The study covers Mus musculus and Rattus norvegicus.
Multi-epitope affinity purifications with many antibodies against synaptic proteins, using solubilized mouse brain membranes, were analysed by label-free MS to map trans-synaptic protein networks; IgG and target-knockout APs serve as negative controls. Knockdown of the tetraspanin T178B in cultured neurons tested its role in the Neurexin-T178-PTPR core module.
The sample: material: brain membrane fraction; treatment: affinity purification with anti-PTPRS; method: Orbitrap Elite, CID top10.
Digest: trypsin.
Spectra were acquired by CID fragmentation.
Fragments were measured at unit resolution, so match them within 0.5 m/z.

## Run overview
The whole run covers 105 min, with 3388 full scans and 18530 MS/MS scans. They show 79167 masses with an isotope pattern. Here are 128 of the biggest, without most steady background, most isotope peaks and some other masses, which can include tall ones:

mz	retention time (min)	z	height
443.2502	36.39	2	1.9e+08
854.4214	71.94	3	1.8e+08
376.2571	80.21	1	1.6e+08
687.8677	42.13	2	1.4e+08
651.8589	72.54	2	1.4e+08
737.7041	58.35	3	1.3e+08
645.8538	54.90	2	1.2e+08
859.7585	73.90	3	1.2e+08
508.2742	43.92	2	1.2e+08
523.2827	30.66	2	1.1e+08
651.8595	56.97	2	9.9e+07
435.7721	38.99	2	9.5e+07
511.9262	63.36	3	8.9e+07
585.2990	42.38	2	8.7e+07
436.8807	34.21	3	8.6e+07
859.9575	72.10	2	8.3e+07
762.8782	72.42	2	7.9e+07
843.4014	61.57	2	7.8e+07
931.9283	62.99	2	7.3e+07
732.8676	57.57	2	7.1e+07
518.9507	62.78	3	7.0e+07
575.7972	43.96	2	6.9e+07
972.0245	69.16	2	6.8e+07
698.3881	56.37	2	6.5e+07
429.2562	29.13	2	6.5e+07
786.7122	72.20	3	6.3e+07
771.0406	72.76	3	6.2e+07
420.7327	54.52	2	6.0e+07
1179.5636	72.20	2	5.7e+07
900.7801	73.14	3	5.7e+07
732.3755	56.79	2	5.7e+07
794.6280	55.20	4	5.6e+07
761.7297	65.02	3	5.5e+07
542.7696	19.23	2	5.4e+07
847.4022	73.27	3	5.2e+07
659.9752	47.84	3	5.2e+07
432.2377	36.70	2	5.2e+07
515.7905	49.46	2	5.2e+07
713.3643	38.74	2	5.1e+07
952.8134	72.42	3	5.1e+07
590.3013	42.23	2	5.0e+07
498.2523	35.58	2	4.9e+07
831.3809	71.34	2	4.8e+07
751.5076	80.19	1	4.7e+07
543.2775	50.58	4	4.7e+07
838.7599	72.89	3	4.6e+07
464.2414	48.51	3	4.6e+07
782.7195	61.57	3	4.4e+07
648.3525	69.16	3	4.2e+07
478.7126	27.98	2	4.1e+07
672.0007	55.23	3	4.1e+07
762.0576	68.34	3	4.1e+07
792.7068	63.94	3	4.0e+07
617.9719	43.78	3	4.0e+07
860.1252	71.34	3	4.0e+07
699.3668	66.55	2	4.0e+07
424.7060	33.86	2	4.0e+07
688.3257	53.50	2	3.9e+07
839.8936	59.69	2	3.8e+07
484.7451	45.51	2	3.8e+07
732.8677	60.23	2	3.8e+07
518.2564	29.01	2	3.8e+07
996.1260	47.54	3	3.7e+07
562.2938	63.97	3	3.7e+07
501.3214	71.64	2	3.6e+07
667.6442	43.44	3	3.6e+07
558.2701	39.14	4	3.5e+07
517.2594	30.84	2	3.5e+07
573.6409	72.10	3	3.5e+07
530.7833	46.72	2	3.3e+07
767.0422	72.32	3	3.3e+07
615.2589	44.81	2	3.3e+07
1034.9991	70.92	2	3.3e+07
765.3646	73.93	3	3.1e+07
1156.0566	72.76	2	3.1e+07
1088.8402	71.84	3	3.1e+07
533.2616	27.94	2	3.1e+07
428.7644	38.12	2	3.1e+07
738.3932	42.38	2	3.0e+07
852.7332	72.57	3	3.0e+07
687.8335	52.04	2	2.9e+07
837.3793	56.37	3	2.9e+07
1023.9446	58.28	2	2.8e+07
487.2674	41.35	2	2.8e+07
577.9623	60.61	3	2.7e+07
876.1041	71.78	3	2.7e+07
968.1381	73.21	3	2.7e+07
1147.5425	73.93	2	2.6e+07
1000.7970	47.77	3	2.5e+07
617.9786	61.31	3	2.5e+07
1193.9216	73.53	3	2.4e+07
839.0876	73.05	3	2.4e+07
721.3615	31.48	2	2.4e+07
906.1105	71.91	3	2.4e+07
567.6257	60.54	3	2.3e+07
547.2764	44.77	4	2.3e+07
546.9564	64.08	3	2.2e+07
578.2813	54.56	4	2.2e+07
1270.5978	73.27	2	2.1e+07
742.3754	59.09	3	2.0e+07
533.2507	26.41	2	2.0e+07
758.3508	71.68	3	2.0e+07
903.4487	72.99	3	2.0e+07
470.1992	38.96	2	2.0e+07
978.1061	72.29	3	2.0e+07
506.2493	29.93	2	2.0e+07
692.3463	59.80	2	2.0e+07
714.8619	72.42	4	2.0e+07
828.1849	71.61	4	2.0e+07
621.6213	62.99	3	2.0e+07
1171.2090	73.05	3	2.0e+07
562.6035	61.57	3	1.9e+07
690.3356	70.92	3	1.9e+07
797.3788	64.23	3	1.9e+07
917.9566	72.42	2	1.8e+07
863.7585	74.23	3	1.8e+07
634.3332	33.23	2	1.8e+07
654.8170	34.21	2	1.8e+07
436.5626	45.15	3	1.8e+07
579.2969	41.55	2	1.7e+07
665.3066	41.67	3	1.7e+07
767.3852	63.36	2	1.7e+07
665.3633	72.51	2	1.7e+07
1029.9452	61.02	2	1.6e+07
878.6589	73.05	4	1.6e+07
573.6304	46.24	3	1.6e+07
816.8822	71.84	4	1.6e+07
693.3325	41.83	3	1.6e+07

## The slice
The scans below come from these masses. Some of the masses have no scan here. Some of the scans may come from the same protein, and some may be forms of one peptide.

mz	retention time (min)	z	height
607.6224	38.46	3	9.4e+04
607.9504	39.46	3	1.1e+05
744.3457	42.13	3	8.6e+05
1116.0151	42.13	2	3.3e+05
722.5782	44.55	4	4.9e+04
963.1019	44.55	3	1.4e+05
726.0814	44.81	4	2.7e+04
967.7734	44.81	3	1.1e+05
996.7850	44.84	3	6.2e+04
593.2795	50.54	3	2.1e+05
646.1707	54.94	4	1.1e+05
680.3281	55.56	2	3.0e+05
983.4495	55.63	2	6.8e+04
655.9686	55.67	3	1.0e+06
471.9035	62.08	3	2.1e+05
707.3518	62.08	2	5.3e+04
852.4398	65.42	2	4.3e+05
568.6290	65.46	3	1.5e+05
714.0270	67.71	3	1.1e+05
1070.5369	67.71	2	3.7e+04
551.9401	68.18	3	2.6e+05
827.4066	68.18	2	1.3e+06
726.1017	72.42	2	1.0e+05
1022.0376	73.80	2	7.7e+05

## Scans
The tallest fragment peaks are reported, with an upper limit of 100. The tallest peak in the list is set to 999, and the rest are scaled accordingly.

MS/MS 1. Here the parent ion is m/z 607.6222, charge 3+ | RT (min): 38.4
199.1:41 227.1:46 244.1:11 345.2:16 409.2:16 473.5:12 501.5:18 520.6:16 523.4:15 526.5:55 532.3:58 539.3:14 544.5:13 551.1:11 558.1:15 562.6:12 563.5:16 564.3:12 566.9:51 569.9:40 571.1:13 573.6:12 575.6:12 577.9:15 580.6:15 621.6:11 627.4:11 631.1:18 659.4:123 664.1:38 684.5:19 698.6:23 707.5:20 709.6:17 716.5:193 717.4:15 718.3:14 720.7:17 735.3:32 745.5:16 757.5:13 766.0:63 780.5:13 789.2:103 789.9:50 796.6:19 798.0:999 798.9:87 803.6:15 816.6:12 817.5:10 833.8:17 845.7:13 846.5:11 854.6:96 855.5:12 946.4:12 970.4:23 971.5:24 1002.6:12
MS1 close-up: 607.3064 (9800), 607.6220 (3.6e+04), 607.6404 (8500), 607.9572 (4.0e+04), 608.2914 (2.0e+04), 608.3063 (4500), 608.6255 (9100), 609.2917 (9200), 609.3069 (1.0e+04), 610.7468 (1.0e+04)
Annotated peaks: 199.1 -> a2 | 227.1 -> b2 | 532.3 -> y14^3 | 566.9 -> y10^2 | 659.4 -> y12^2 | 716.5 -> y13^2 | 789.2 -> y14-18^2 or y14-17^2 | 798.0 -> y14^2 | 854.6 -> y15^2
Peptide call: ILYNGQSVEVDGHSM(+15.99)R [99%]
Protein: Receptor-type tyrosine-protein phosphatase F (Ptprf, A2A8L5, Mus musculus)

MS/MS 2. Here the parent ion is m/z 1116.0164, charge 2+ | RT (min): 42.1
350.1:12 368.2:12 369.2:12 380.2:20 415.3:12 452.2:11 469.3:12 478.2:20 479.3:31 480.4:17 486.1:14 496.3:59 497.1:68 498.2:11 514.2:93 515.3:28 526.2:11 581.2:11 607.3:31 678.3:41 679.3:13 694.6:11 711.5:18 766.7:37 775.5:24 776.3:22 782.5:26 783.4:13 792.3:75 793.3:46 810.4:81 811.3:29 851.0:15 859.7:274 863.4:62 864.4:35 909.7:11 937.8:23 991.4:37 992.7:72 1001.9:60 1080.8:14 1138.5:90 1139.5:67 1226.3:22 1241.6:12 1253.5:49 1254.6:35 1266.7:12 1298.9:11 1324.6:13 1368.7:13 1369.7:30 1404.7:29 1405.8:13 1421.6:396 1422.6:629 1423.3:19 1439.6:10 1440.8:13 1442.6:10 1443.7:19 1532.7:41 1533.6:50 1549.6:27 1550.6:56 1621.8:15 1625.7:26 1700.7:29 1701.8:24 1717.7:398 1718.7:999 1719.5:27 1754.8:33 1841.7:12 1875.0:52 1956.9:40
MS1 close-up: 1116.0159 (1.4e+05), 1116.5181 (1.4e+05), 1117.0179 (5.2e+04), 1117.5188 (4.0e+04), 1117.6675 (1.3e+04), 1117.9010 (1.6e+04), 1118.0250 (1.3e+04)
Annotated peaks: 478.2 -> y4 | 496.3 -> b5-18 | 497.1 -> b5-17 | 498.2 -> b5-17 iso1 | 514.2 -> b5 | 515.3 -> b5 iso1 | 607.3 -> y5 | 678.3 -> y6 | 679.3 -> y6 iso1 | 782.5 -> a8 | 810.4 -> b8 | 811.3 -> b8 iso1 | 859.7 -> y16^2 | 863.4 -> y8 | 864.4 -> y8 iso1 | 991.4 -> y9 | 1138.5 -> y10 | 1139.5 -> y10 iso1 | 1253.5 -> y11 | 1254.6 -> y11 iso1 | 1368.7 -> b13 | 1404.7 -> y13-17 | 1405.8 -> y13-17 iso1 | 1421.6 -> y13 | 1422.6 -> b14-17 | 1532.7 -> y14-17 | 1549.6 -> y14 | 1700.7 -> y16-17 | 1701.8 -> y16-17 iso1 | 1717.7 -> y16
Peptide call: TQQGVPAQPADFQANAESDTR [99%]
Protein: Receptor-type tyrosine-protein phosphatase F (Ptprf, A2A8L5, Mus musculus)

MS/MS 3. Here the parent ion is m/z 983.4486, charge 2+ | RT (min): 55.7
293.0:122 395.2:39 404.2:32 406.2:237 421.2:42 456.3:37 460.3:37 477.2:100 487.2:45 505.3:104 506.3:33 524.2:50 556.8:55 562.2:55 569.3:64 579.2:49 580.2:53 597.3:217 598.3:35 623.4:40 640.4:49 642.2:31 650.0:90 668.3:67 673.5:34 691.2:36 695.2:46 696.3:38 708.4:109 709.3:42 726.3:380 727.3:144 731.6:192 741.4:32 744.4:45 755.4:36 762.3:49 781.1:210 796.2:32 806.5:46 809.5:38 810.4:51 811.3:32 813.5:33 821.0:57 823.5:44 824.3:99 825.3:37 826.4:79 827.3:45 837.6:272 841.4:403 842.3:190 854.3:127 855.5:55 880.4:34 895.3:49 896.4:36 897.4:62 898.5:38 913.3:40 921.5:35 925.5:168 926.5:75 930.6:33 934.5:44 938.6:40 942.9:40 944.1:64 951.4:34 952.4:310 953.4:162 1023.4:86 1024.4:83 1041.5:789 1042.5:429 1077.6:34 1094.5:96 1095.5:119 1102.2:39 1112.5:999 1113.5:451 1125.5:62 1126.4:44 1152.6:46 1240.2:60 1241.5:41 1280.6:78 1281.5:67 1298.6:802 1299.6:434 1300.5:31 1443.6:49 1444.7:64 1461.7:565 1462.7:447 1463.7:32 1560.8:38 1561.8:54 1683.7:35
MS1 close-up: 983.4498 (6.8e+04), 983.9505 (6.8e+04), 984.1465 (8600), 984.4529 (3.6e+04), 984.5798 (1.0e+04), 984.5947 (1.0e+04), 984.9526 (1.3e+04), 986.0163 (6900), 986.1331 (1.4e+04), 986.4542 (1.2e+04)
Annotated peaks: 293.0 -> b2 | 395.2 -> y3-17 | 406.2 -> b3 | 477.2 -> a4 | 487.2 -> b4-18 | 505.3 -> b4 | 506.3 -> b4 iso1 | 556.8 -> y10^2 | 579.2 -> y5-18 | 580.2 -> y5-17 | 597.3 -> y5 | 598.3 -> y5 iso1 | 640.4 -> a5 | 650.0 -> y11^2 | 668.3 -> b5 | 708.4 -> y6-18 | 726.3 -> y6 | 727.3 -> y6 iso1 | 731.6 -> y12^2 | 781.1 -> y13^2 | 824.3 -> y7-17 | 825.3 -> y7-17 iso1 | 826.4 -> a6 | 837.6 -> y14^2 | 841.4 -> y7 | 842.3 -> y7 iso1 | 854.3 -> b6 | 855.5 -> b6 iso1 | 897.4 -> a7 | 925.5 -> b7 | 926.5 -> b7 iso1 | 1023.4 -> y9-18 | 1041.5 -> y9 | 1042.5 -> y9 iso1 | 1094.5 -> y10-18 | 1095.5 -> y10-17 | 1112.5 -> y10 | 1113.5 -> y10 iso1 | 1125.5 -> b9 | 1126.4 -> b9 iso1 | 1280.6 -> y11-18 | 1298.6 -> y11 | 1299.6 -> y11 iso1 | 1443.6 -> y12-18 | 1444.7 -> y12-17 | 1461.7 -> y12 | 1462.7 -> y12 iso1 | 1560.8 -> y13
Peptide call: YELVYWAAEDEGQQHK [99%]
Protein: Receptor-type tyrosine-protein phosphatase F (Ptprf, A2A8L5, Mus musculus)

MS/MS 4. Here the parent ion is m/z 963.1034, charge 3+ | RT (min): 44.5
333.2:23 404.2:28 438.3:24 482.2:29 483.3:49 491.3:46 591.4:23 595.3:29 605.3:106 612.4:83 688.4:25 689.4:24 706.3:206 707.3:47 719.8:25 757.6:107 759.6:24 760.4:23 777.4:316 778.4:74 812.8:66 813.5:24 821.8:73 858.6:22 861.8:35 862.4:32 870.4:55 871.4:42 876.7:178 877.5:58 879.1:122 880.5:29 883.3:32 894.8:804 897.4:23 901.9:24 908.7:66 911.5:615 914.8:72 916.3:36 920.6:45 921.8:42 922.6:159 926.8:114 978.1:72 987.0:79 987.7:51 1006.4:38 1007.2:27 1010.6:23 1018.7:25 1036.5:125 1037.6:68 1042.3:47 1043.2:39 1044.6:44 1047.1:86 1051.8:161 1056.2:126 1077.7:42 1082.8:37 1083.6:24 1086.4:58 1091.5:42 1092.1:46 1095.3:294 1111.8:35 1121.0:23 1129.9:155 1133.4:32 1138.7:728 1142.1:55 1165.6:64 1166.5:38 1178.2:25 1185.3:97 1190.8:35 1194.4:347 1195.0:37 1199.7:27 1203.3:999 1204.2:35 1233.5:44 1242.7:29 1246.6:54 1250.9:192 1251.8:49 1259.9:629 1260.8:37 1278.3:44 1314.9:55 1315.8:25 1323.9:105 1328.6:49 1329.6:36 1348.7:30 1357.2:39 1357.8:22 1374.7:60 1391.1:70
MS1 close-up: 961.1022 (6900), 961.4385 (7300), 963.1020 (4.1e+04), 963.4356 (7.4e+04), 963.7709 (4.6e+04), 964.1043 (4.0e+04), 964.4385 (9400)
Annotated peaks: 333.2 -> y3 | 404.2 -> y4 | 483.3 -> b5 | 491.3 -> y5 | 595.3 -> b6-17 | 605.3 -> y6 | 612.4 -> b6 | 706.3 -> y7 | 757.6 -> y14^2 | 777.4 -> y8 | 778.4 -> y8 iso1 | 879.1 -> y16^2 | 922.6 -> y17^2 | 926.8 -> b17^2 | 987.0 -> y18^2 | 1036.5 -> y10 | 1037.6 -> y10 iso1 | 1044.6 -> b10 | 1047.1 -> b19-18^2 | 1051.8 -> y19^2 | 1056.2 -> b19^2 | 1091.5 -> b20^2 | 1095.3 -> y20^2 | 1129.9 -> y21-17^2 or y21-18^2 | 1138.7 -> y21^2 | 1142.1 -> b21^2 | 1165.6 -> y11 | 1166.5 -> y11 iso1 | 1203.3 -> y22^2 | 1246.6 -> b12 | 1259.9 -> y23^2 | 1323.9 -> y24^2 | 1328.6 -> y12 | 1329.6 -> y12 iso1 | 1357.2 -> b26^2 | 1374.7 -> b13
Peptide call: GALQIESSEESDQGKYEC(+57.02)VATNSAGTR [99%]
Protein: Receptor-type tyrosine-protein phosphatase F (Ptprf, A2A8L5, Mus musculus)

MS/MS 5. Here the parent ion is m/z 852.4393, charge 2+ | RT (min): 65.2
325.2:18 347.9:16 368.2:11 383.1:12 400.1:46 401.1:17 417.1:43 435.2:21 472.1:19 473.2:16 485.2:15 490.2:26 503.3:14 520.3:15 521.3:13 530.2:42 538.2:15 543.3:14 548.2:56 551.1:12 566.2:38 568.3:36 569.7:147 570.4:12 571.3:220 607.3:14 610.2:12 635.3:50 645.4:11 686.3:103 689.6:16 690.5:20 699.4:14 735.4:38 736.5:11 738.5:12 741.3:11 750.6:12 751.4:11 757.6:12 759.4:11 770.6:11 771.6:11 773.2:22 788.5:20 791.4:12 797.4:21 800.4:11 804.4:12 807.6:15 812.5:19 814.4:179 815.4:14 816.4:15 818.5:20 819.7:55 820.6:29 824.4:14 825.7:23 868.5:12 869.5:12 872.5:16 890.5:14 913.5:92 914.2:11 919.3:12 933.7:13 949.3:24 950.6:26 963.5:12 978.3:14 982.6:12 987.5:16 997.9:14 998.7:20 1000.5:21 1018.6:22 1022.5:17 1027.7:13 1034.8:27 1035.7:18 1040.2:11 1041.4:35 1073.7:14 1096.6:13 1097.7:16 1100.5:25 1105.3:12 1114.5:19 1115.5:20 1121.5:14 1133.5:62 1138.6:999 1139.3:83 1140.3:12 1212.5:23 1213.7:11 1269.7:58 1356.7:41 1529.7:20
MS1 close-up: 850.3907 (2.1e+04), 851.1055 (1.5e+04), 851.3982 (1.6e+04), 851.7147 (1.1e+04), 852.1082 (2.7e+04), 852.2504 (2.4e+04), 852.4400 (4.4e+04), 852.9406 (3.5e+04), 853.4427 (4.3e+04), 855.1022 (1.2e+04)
Annotated peaks: 417.1 -> b4-18 | 435.2 -> b4 | 548.2 -> b5-18 | 566.2 -> b5 | 569.7 -> y10^2 | 571.3 -> y5 | 686.3 -> y6 | 735.4 -> y13^2 | 773.2 -> b7-18 | 797.4 -> y7-17 | 814.4 -> y7 | 815.4 -> y7 iso1 | 913.5 -> y8 | 1000.5 -> b9-18 | 1018.6 -> b9 | 1041.4 -> y9 | 1115.5 -> b10-18 | 1133.5 -> b10 | 1138.6 -> y10 | 1212.5 -> b11-18 | 1213.7 -> b11-18 iso1 | 1269.7 -> y11 | 1356.7 -> y12 | 1529.7 -> b14
Peptide call: FSLSMPQVQDPSLVR [99%]
Protein: Receptor-type tyrosine-protein phosphatase F (Ptprf, A2A8L5, Mus musculus)

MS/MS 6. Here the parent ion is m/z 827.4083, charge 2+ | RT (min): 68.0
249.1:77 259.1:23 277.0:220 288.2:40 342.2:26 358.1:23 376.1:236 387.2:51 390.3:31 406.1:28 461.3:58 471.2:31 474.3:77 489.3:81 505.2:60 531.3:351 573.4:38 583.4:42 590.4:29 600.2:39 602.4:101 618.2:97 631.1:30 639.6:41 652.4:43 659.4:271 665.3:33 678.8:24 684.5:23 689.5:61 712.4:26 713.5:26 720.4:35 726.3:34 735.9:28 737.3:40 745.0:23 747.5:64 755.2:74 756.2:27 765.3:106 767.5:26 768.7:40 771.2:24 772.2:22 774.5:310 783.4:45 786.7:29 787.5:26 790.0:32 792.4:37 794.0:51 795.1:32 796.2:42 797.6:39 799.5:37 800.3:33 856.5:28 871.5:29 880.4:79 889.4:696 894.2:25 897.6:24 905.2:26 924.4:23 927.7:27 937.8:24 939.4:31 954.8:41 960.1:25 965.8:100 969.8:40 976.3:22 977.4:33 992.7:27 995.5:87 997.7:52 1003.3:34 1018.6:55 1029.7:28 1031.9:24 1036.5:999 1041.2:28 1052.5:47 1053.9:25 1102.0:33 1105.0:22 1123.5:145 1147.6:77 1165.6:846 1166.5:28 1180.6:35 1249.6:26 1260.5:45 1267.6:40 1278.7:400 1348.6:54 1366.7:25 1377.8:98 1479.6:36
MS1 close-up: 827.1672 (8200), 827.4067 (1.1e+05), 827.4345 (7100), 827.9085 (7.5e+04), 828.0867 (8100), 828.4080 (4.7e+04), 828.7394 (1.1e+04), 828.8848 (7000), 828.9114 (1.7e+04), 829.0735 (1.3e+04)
Annotated peaks: 249.1 -> a2 | 259.1 -> b2-18 | 277.0 -> b2 | 288.2 -> y2 | 358.1 -> b3-18 | 376.1 -> b3 | 387.2 -> y3 | 461.3 -> a4 | 471.2 -> b4-18 | 474.3 -> y4 | 489.3 -> b4 | 531.3 -> y5 | 590.4 -> a5 | 600.2 -> b5-18 | 602.4 -> y6 | 618.2 -> b5 | 659.4 -> y7 | 737.3 -> a6 | 747.5 -> b6-18 | 765.3 -> b6 | 774.5 -> y8 | 880.4 -> b7 | 889.4 -> y9 | 977.4 -> b8-18 | 995.5 -> b8 | 1018.6 -> y10-18 | 1036.5 -> y10 | 1052.5 -> b9 | 1123.5 -> b10 | 1147.6 -> y11-18 | 1165.6 -> y11 | 1166.5 -> y11 iso1 | 1180.6 -> b11 | 1249.6 -> b12-18 | 1260.5 -> y12-18 | 1267.6 -> b12 | 1278.7 -> y12 | 1348.6 -> b13-18 | 1366.7 -> b13 | 1377.8 -> y13 | 1479.6 -> b14
Peptide call: FEVIEFDDGAGSVLR [99%]
Protein: Receptor-type tyrosine-protein phosphatase F (Ptprf, A2A8L5, Mus musculus)

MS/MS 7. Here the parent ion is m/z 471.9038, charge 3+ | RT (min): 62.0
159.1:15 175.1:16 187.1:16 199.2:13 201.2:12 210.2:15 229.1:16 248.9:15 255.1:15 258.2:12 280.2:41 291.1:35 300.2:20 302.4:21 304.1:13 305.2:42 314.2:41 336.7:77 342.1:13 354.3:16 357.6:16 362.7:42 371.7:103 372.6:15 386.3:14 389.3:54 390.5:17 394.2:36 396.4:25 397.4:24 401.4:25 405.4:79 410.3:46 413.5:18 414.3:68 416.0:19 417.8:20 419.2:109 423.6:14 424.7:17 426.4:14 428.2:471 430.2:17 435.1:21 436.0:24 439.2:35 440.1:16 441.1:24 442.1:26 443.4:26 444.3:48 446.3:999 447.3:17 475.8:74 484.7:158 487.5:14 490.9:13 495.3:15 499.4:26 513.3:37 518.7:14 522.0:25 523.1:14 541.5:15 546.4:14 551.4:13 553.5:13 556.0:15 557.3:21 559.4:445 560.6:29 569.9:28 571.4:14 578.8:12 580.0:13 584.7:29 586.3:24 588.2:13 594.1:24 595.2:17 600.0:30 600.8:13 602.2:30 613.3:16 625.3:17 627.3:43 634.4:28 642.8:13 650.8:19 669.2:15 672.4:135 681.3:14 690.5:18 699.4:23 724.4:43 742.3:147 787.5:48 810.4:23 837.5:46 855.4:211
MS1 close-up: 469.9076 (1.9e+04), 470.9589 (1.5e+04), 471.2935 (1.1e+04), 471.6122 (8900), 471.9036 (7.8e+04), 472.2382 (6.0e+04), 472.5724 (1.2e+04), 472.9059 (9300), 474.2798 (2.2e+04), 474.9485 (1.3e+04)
Annotated peaks: 371.7 -> b6^2 | 389.3 -> y3 | 419.2 -> b7-18^2 | 428.2 -> b7^2 | 446.3 -> y4 | 447.3 -> y4 iso1 | 484.7 -> b8^2 | 513.3 -> b9^2 | 559.4 -> y5 | 569.9 -> b10^2 | 627.3 -> b5 | 672.4 -> y6 | 742.3 -> b6 | 787.5 -> y7 | 855.4 -> b7
Peptide call: EHSSWDLLGLEK [99%]
Protein: Receptor-type tyrosine-protein phosphatase F (Ptprf, A2A8L5, Mus musculus)

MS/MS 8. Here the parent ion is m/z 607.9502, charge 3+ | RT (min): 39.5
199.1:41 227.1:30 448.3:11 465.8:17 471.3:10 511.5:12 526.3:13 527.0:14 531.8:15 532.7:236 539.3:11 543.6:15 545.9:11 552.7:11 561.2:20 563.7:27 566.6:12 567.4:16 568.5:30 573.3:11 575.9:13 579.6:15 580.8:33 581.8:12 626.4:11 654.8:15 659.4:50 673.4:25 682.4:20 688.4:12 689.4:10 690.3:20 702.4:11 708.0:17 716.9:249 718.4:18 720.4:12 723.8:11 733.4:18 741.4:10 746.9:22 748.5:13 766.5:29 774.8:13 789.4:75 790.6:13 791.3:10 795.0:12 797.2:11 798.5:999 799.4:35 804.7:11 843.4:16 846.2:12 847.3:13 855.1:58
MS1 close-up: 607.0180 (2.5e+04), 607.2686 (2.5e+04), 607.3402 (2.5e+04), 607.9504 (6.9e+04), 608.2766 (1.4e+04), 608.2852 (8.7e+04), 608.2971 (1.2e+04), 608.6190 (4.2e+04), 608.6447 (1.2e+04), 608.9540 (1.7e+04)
Relative to scan 1, this peptide measures about 0.98 Da heavier. The peaks in common include scan 1's b2, y12^2, y13^2, y14^2 and y14^3.
Annotated peaks: 199.1 -> a2 | 227.1 -> b2 | 532.7 -> y14^3 | 659.4 -> y12^2 | 673.4 -> b6-17 | 716.9 -> y13^2 | 789.4 -> y14-18^2 | 798.5 -> y14^2 | 855.1 -> y15^2
Peptide call: ILYN(+0.98)GQSVEVDGHSM(+15.99)R [80%]; or ILYNGQ(+0.98)SVEVDGHSM(+15.99)R [10%]
The fragments leave the site open.
Protein: Receptor-type tyrosine-protein phosphatase F (Ptprf, A2A8L5, Mus musculus)

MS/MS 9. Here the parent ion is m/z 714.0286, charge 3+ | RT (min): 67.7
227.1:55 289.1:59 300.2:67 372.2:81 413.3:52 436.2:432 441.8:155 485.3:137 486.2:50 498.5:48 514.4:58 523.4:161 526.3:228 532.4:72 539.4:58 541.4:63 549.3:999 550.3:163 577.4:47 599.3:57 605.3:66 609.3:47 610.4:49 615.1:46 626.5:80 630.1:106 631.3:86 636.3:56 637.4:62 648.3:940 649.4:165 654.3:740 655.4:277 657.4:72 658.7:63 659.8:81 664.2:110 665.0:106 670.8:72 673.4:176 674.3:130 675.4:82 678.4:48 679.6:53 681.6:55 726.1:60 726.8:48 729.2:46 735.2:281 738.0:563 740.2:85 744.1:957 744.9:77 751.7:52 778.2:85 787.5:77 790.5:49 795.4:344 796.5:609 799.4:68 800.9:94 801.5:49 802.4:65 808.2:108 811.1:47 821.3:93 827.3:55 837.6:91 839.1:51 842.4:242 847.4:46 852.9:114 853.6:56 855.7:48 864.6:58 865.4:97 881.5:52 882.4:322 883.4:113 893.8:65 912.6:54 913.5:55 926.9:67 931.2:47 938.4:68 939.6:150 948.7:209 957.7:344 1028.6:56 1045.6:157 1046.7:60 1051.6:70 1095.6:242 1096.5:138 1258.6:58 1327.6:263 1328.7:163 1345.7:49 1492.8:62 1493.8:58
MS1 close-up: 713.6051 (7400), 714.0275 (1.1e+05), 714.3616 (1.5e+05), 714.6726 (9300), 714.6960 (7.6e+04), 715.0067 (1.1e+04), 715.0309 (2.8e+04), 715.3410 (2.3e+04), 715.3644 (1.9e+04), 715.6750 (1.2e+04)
Annotated peaks: 227.1 -> b2 | 289.1 -> y2 | 413.3 -> b4 | 436.2 -> y3 | 441.8 -> y7^2 | 523.4 -> y8^2 | 526.3 -> b5 | 549.3 -> y4 | 550.3 -> y4 iso1 | 630.1 -> b11^2 | 637.4 -> b6-17 | 648.3 -> y5 | 649.4 -> y5 iso1 | 654.3 -> b6 | 655.4 -> b6 iso1 | 673.4 -> b12^2 | 738.0 -> b13-18^2 | 744.1 -> y12^2 | 795.4 -> y6 | 796.5 -> b14^2 | 808.2 -> y13^2 | 847.4 -> b8-18 | 852.9 -> b15^2 | 865.4 -> b8 | 882.4 -> y7 | 883.4 -> y7 iso1 | 957.7 -> y16^2 | 1045.6 -> y8 | 1046.7 -> y8 iso1 | 1095.6 -> b10 | 1096.5 -> b10 iso1 | 1258.6 -> b11 | 1327.6 -> b12-18 | 1328.7 -> b12-18 iso1 | 1345.7 -> b12 | 1492.8 -> b13 | 1493.8 -> b13 iso1
Peptide call: LIADLQPNTEYSFVLM(+15.99)NR [99%]
Protein: Receptor-type tyrosine-protein phosphatase F (Ptprf, A2A8L5, Mus musculus)

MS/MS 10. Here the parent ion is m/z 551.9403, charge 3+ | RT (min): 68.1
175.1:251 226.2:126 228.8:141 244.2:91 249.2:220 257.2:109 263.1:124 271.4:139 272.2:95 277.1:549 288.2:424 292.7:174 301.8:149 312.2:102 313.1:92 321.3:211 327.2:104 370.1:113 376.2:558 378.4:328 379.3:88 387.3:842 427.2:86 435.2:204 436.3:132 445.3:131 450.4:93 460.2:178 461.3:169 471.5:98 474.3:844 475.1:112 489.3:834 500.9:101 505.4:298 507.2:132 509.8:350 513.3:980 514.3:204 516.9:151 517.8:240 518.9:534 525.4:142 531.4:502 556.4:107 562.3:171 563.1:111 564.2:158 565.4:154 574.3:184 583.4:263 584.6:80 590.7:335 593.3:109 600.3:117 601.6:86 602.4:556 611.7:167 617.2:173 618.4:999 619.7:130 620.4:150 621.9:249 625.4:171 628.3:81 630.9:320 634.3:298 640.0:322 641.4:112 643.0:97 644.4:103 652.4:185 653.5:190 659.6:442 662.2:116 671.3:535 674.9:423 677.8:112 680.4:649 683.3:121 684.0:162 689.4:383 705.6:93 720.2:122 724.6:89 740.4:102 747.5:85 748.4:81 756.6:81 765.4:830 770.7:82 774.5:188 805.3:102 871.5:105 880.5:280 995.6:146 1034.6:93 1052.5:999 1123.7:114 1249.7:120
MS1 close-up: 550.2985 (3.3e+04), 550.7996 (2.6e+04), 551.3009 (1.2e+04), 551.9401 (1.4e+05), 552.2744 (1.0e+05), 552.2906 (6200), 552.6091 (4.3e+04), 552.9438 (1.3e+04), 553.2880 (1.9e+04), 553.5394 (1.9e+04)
Same neutral mass as scan 6, in a different charge state and at about the same time. Shared peaks include that scan's b6, b9, y2, y3, y4, y5, y6 and y8.
Annotated peaks: 175.1 -> y1 | 249.2 -> a2 | 277.1 -> b2 | 288.2 -> y2 | 376.2 -> b3 | 387.3 -> y3 | 445.3 -> y9^2 | 474.3 -> y4 | 489.3 -> b4 | 518.9 -> y10^2 | 531.4 -> y5 | 562.3 -> b10^2 | 583.4 -> y11^2 | 590.7 -> b11^2 | 600.3 -> b5-18 | 602.4 -> y6 | 618.4 -> b5 | 634.3 -> b12^2 | 640.0 -> y12^2 | 674.9 -> b13-18^2 | 684.0 -> b13^2 | 689.4 -> y13^2 | 740.4 -> b14^2 | 765.4 -> b6 | 774.5 -> y8 | 1052.5 -> b9
Peptide call: FEVIEFDDGAGSVLR [99%]
Protein: Receptor-type tyrosine-protein phosphatase F (Ptprf, A2A8L5, Mus musculus)

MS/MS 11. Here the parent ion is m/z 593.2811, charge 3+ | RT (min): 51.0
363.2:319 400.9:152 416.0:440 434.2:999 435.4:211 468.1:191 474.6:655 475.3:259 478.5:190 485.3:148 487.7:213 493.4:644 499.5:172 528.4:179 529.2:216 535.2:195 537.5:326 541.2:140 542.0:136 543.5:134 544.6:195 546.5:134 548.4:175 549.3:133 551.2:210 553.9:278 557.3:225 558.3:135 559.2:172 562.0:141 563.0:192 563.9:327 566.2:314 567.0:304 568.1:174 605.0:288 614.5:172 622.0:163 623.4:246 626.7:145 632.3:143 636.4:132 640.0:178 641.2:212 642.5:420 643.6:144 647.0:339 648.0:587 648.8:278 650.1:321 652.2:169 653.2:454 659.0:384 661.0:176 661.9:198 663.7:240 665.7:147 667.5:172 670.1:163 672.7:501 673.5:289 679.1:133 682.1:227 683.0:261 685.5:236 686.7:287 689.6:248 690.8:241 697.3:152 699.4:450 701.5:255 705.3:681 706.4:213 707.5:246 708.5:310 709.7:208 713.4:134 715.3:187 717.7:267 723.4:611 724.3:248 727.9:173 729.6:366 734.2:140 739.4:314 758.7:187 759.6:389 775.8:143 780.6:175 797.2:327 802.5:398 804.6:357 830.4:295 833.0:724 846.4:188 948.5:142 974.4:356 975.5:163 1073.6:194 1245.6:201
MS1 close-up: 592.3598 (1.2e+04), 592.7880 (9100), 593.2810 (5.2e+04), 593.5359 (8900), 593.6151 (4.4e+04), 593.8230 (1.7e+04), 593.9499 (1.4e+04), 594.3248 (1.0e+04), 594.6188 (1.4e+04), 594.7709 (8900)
Annotated peaks: 363.2 -> y3 | 434.2 -> y4 | 435.4 -> y4 iso1 | 487.7 -> b10^2 | 537.5 -> b11^2 | 605.0 -> y11^2 | 623.4 -> b13^2 | 653.2 -> y12^2 | 672.7 -> b14^2 | 682.1 -> y13^2 | 705.3 -> y7 | 706.4 -> y7 iso1 | 708.5 -> b15^2 | 739.4 -> y14^2 | 802.5 -> b17^2 | 804.6 -> y8 | 974.4 -> b10 | 975.5 -> b10 iso1 | 1245.6 -> b13
Peptide call: AAGTDGPFQEVDGVASTR [99%]
Protein: Receptor-type tyrosine-protein phosphatase F (Ptprf, A2A8L5, Mus musculus)

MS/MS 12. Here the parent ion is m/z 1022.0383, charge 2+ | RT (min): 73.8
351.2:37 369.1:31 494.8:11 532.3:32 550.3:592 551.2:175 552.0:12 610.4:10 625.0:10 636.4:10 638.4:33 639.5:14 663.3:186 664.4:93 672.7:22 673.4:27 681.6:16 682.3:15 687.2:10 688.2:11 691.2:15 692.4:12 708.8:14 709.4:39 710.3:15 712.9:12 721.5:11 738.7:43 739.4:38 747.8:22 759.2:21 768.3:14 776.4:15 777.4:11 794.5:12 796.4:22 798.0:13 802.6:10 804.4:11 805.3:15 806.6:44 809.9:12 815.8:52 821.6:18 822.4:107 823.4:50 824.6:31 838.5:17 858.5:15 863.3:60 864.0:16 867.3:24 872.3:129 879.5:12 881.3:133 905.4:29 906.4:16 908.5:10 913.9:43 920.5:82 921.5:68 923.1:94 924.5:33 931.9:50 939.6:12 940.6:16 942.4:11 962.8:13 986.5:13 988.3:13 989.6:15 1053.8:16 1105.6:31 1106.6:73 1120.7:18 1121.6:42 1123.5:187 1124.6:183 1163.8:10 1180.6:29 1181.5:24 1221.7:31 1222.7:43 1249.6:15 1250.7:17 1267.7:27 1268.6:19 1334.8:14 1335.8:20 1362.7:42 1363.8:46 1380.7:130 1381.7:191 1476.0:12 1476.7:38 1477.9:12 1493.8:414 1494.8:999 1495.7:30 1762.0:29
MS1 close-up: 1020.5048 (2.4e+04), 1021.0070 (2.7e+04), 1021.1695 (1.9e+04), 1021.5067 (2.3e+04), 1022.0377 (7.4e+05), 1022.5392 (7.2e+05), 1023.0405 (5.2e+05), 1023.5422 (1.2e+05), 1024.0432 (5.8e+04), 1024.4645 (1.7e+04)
Annotated peaks: 532.3 -> y5-18 | 550.3 -> y5 | 551.2 -> y5 iso1 | 663.3 -> y6 | 664.4 -> y6 iso1 | 709.4 -> b7 | 710.3 -> b7 iso1 | 822.4 -> b8 | 823.4 -> b8 iso1 | 881.3 -> b18^2 | 905.4 -> b9-18 | 920.5 -> y9 | 1105.6 -> b11-18 | 1106.6 -> b11-17 | 1123.5 -> b11 | 1180.6 -> b12 | 1181.5 -> b12 iso1 | 1221.7 -> y12 | 1267.7 -> b13 | 1268.6 -> b13 iso1 | 1362.7 -> b14-18 | 1363.8 -> b14-17 | 1380.7 -> b14 | 1476.7 -> b15-17 | 1477.9 -> b15-17 iso1 | 1493.8 -> b15
Peptide call: HNTDAGLLTTVGSLLPGITY [99%]
Protein: Receptor-type tyrosine-protein phosphatase F (Ptprf, A2A8L5, Mus musculus)

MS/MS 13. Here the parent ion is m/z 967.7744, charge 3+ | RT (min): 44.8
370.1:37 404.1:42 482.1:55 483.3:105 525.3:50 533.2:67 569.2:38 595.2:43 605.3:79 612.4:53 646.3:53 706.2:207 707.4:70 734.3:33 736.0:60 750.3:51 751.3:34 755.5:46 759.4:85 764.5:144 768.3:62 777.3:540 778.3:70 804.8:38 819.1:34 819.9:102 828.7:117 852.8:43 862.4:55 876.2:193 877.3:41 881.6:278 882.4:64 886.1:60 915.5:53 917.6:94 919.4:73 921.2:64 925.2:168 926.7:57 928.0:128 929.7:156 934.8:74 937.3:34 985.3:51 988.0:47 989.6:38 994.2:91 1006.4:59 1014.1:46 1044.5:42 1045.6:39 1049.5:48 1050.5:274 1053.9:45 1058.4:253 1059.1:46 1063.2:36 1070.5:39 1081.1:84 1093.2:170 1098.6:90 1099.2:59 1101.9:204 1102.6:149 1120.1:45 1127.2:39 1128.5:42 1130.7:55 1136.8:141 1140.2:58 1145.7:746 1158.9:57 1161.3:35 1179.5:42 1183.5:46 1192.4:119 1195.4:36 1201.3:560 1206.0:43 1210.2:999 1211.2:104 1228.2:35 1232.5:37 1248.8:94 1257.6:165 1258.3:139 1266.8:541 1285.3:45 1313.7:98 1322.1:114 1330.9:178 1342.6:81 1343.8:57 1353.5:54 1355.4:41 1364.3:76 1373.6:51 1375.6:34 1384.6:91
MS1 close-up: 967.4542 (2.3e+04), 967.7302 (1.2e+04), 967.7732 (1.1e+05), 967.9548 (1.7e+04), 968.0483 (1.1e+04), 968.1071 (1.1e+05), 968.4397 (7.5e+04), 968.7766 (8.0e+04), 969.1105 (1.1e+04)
Against scan 4, the neutral mass is about 14.01 Da heavier. The peaks in common include scan 4's b5, b6, b10, y4, y6, y7 and y8. Moved by the same mass, divided by the ion's charge: scan 4's b20^2 to 1098.6, y10 to 1050.5, y11 to 1179.5, y12 to 1342.6, y14^2 to 764.5.
Annotated peaks: 370.1 -> b4 | 404.1 -> y4 | 483.3 -> b5 | 595.2 -> b6-17 | 605.3 -> y6 | 612.4 -> b6 | 706.2 -> y7 | 707.4 -> y7 iso1 | 736.0 -> y13^2 | 759.4 -> y8-18 | 764.5 -> y14^2 | 768.3 -> b8-18 | 777.3 -> y8 | 778.3 -> y8 iso1 | 828.7 -> y15^2 | 876.2 -> y9 | 877.3 -> y9 iso1 | 915.5 -> b9 | 917.6 -> b17-18^2 | 925.2 -> y25^3 | 929.7 -> y17^2 | 994.2 -> y18^2 | 1044.5 -> b10 | 1050.5 -> y10 | 1058.4 -> y19^2 | 1098.6 -> b20^2 | 1101.9 -> y20^2 | 1145.7 -> y21^2 | 1179.5 -> y11 | 1206.0 -> b22^2 | 1210.2 -> y22^2 | 1257.6 -> y23-18^2 | 1266.8 -> y23^2 | 1313.7 -> b25^2 | 1330.9 -> y24^2 | 1342.6 -> y12
Peptide call: GALQIESSEESDQGKYEC(+71.04)VATNSAGTR [90%]
Protein: Receptor-type tyrosine-protein phosphatase F (Ptprf, A2A8L5, Mus musculus)

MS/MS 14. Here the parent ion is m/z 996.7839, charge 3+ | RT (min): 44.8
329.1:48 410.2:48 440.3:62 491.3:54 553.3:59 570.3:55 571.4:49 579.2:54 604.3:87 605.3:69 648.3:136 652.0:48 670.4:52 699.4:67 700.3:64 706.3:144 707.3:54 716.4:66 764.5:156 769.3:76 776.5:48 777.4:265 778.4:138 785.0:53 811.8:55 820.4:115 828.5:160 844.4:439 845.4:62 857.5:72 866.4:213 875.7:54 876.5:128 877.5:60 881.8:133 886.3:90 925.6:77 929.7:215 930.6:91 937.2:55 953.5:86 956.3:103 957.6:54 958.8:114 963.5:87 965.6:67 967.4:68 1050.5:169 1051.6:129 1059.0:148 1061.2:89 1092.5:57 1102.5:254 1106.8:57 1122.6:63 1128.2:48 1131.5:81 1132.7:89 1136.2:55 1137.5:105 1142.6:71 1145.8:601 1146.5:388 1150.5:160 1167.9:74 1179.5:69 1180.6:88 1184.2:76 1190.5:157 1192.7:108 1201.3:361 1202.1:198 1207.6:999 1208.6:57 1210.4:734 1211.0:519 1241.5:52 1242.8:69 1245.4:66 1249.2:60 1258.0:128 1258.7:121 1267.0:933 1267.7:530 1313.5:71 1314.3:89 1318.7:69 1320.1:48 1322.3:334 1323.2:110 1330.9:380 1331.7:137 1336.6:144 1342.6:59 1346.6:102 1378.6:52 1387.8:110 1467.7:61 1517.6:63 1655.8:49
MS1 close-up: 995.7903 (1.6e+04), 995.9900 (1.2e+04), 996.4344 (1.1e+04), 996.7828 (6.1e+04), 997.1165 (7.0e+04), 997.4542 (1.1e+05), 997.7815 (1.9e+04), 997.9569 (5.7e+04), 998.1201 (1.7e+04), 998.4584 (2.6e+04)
Against scan 13, the neutral mass is about 87.03 Da heavier. Shared peaks include that scan's y12, y14^2, y15^2, y17^2, y21^2, y22^2, y23^2 and y24^2. Moved by the same mass: that scan's b5 to 570.3 (b6 here), b6 to 699.4 (b7 here), b10 to 1131.5 (b11 here), y4 to 491.3 (y5 here).
Annotated peaks: 329.1 -> b4 | 440.3 -> b5-17 | 491.3 -> y5 | 553.3 -> b6-17 | 570.3 -> b6 | 699.4 -> b7 | 706.3 -> y7 | 707.3 -> y7 iso1 | 764.5 -> y14^2 | 769.3 -> b8-17 | 777.4 -> y8 | 778.4 -> y8 iso1 | 828.5 -> y15^2 | 876.5 -> y9 | 877.5 -> y9 iso1 | 886.3 -> y16^2 | 929.7 -> y17^2 | 1050.5 -> y10 | 1051.6 -> y10 iso1 | 1131.5 -> b11 | 1145.8 -> y21^2 | 1179.5 -> y11 | 1190.5 -> a12 | 1192.7 -> b22^2 | 1210.4 -> y22^2 | 1267.0 -> y23^2 | 1330.9 -> y24^2 | 1342.6 -> y12 | 1655.8 -> y15
Peptide call: SGALQIESSEESDQGKYEC(+71.04)VATNSAGTR [75%]
Protein: Receptor-type tyrosine-protein phosphatase F (Ptprf, A2A8L5, Mus musculus), if the peptide is right

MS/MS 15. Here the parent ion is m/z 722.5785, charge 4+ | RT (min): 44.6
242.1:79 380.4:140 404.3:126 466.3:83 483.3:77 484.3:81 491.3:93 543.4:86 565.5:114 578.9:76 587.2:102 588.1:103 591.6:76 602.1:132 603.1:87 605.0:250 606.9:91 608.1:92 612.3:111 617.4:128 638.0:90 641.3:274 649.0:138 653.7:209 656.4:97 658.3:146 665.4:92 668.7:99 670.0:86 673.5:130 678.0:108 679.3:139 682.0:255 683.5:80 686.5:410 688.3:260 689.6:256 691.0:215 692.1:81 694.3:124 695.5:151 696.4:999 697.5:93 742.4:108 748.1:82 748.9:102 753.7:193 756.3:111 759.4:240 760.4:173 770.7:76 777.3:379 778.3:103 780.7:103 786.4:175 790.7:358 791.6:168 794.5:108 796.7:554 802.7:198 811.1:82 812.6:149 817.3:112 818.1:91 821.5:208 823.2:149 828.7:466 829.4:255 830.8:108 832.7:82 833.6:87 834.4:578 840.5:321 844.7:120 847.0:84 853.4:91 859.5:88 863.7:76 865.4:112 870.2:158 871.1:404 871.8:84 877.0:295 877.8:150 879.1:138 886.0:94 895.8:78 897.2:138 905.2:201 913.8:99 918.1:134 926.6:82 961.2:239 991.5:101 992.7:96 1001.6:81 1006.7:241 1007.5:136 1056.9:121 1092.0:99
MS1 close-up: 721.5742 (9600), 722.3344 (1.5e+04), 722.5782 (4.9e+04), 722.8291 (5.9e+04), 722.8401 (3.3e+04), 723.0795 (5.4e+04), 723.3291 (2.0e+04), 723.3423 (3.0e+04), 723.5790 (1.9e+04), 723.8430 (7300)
Same neutral mass as scan 4, in a different charge state and at about the same time. Recurring here: that scan's b5, b6, b17^2, y4, y5, y8 and y16^2.
Annotated peaks: 242.1 -> b3 | 404.3 -> y4 | 483.3 -> b5 | 491.3 -> y5 | 612.3 -> b6 | 777.3 -> y8 | 778.3 -> y8 iso1 | 780.7 -> b15^2 | 786.4 -> b8 | 821.5 -> y15^2 | 840.5 -> y23^3 | 879.1 -> y16^2 | 926.6 -> b17^2 | 1006.7 -> b18^2
Peptide call: GALQIESSEESDQGKYEC(+57.02)VATNSAGTR [99%]
Protein: Receptor-type tyrosine-protein phosphatase F (Ptprf, A2A8L5, Mus musculus)

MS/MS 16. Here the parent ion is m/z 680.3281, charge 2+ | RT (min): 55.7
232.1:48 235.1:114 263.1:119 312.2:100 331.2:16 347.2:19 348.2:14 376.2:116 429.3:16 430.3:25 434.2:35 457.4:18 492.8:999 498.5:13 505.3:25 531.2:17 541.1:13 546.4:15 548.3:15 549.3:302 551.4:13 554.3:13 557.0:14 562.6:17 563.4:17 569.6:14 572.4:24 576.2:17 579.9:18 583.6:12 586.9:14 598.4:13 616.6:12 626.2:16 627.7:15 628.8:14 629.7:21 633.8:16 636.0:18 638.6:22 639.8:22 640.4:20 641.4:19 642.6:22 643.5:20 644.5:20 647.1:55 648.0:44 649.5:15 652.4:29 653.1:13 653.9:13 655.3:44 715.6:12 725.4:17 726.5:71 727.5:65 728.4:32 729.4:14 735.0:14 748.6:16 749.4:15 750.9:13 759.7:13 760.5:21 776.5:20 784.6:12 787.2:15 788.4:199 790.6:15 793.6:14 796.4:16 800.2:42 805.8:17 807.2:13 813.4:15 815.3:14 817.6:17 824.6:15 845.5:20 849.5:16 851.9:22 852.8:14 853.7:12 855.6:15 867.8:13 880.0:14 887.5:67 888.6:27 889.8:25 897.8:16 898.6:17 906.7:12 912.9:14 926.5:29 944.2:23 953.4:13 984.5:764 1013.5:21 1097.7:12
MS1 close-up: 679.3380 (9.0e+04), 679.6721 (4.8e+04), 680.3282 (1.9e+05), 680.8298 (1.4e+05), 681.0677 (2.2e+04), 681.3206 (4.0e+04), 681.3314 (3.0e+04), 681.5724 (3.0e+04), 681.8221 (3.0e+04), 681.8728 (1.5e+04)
Annotated peaks: 232.1 -> y2 | 235.1 -> a2 | 263.1 -> b2 | 376.2 -> b3 | 434.2 -> y4 | 492.8 -> y10^2 | 505.3 -> y5 | 549.3 -> y11^2 | 572.4 -> b5 | 655.3 -> y7-18 | 788.4 -> y8 | 887.5 -> y9 | 888.6 -> y9 iso1 | 926.5 -> b9 | 984.5 -> y10 | 1013.5 -> b10
Peptide call: DFLPVDPAASN(+0.98)GR [99%]
Protein: Receptor-type tyrosine-protein phosphatase F (Ptprf, A2A8L5, Mus musculus)

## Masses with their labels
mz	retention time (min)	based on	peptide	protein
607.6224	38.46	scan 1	ILYNGQSVEVDGHSM(+15.99)R	Ptprf
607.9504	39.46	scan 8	ILYN(+0.98)GQSVEVDGHSM(+15.99)R (site uncertain)	Ptprf
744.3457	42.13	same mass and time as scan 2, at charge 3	TQQGVPAQPADFQANAESDTR	Ptprf
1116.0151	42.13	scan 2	TQQGVPAQPADFQANAESDTR	Ptprf
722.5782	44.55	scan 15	GALQIESSEESDQGKYEC(+57.02)VATNSAGTR	Ptprf
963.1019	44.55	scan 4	GALQIESSEESDQGKYEC(+57.02)VATNSAGTR	Ptprf
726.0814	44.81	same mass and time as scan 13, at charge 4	GALQIESSEESDQGKYEC(+71.04)VATNSAGTR	Ptprf
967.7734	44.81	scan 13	GALQIESSEESDQGKYEC(+71.04)VATNSAGTR	Ptprf
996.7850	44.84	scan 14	SGALQIESSEESDQGKYEC(+71.04)VATNSAGTR (uncertain)	Ptprf, if the peptide is right
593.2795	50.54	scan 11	AAGTDGPFQEVDGVASTR	Ptprf
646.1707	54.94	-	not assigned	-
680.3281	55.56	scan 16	DFLPVDPAASN(+0.98)GR	Ptprf
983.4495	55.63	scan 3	YELVYWAAEDEGQQHK	Ptprf
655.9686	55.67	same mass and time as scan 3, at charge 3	YELVYWAAEDEGQQHK	Ptprf
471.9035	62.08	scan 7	EHSSWDLLGLEK	Ptprf
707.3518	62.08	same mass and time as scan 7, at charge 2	EHSSWDLLGLEK	Ptprf
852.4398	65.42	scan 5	FSLSMPQVQDPSLVR	Ptprf
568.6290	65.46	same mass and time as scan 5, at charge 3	FSLSMPQVQDPSLVR	Ptprf
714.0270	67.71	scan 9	LIADLQPNTEYSFVLM(+15.99)NR	Ptprf
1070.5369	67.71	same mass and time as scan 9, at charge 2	LIADLQPNTEYSFVLM(+15.99)NR	Ptprf
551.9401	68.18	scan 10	FEVIEFDDGAGSVLR	Ptprf
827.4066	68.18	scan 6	FEVIEFDDGAGSVLR	Ptprf
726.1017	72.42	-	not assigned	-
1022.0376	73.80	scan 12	HNTDAGLLTTVGSLLPGITY	Ptprf

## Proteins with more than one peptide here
- Scans 1, 2, 3, 4, 5, 6, 7, 8, 9, 10, 11, 12, 13, 15 and 16: 11 peptides of Receptor-type tyrosine-protein phosphatase F (Ptprf, A2A8L5, Mus musculus). These scans cover residues 78-92, 171-183, 190-216, 356-373, 465-484, 507-527, 543-558, 665-676, 1037-1052, 1054-1071 and 1107-1121 of its 1898 residues. Scan 14 may belong here too.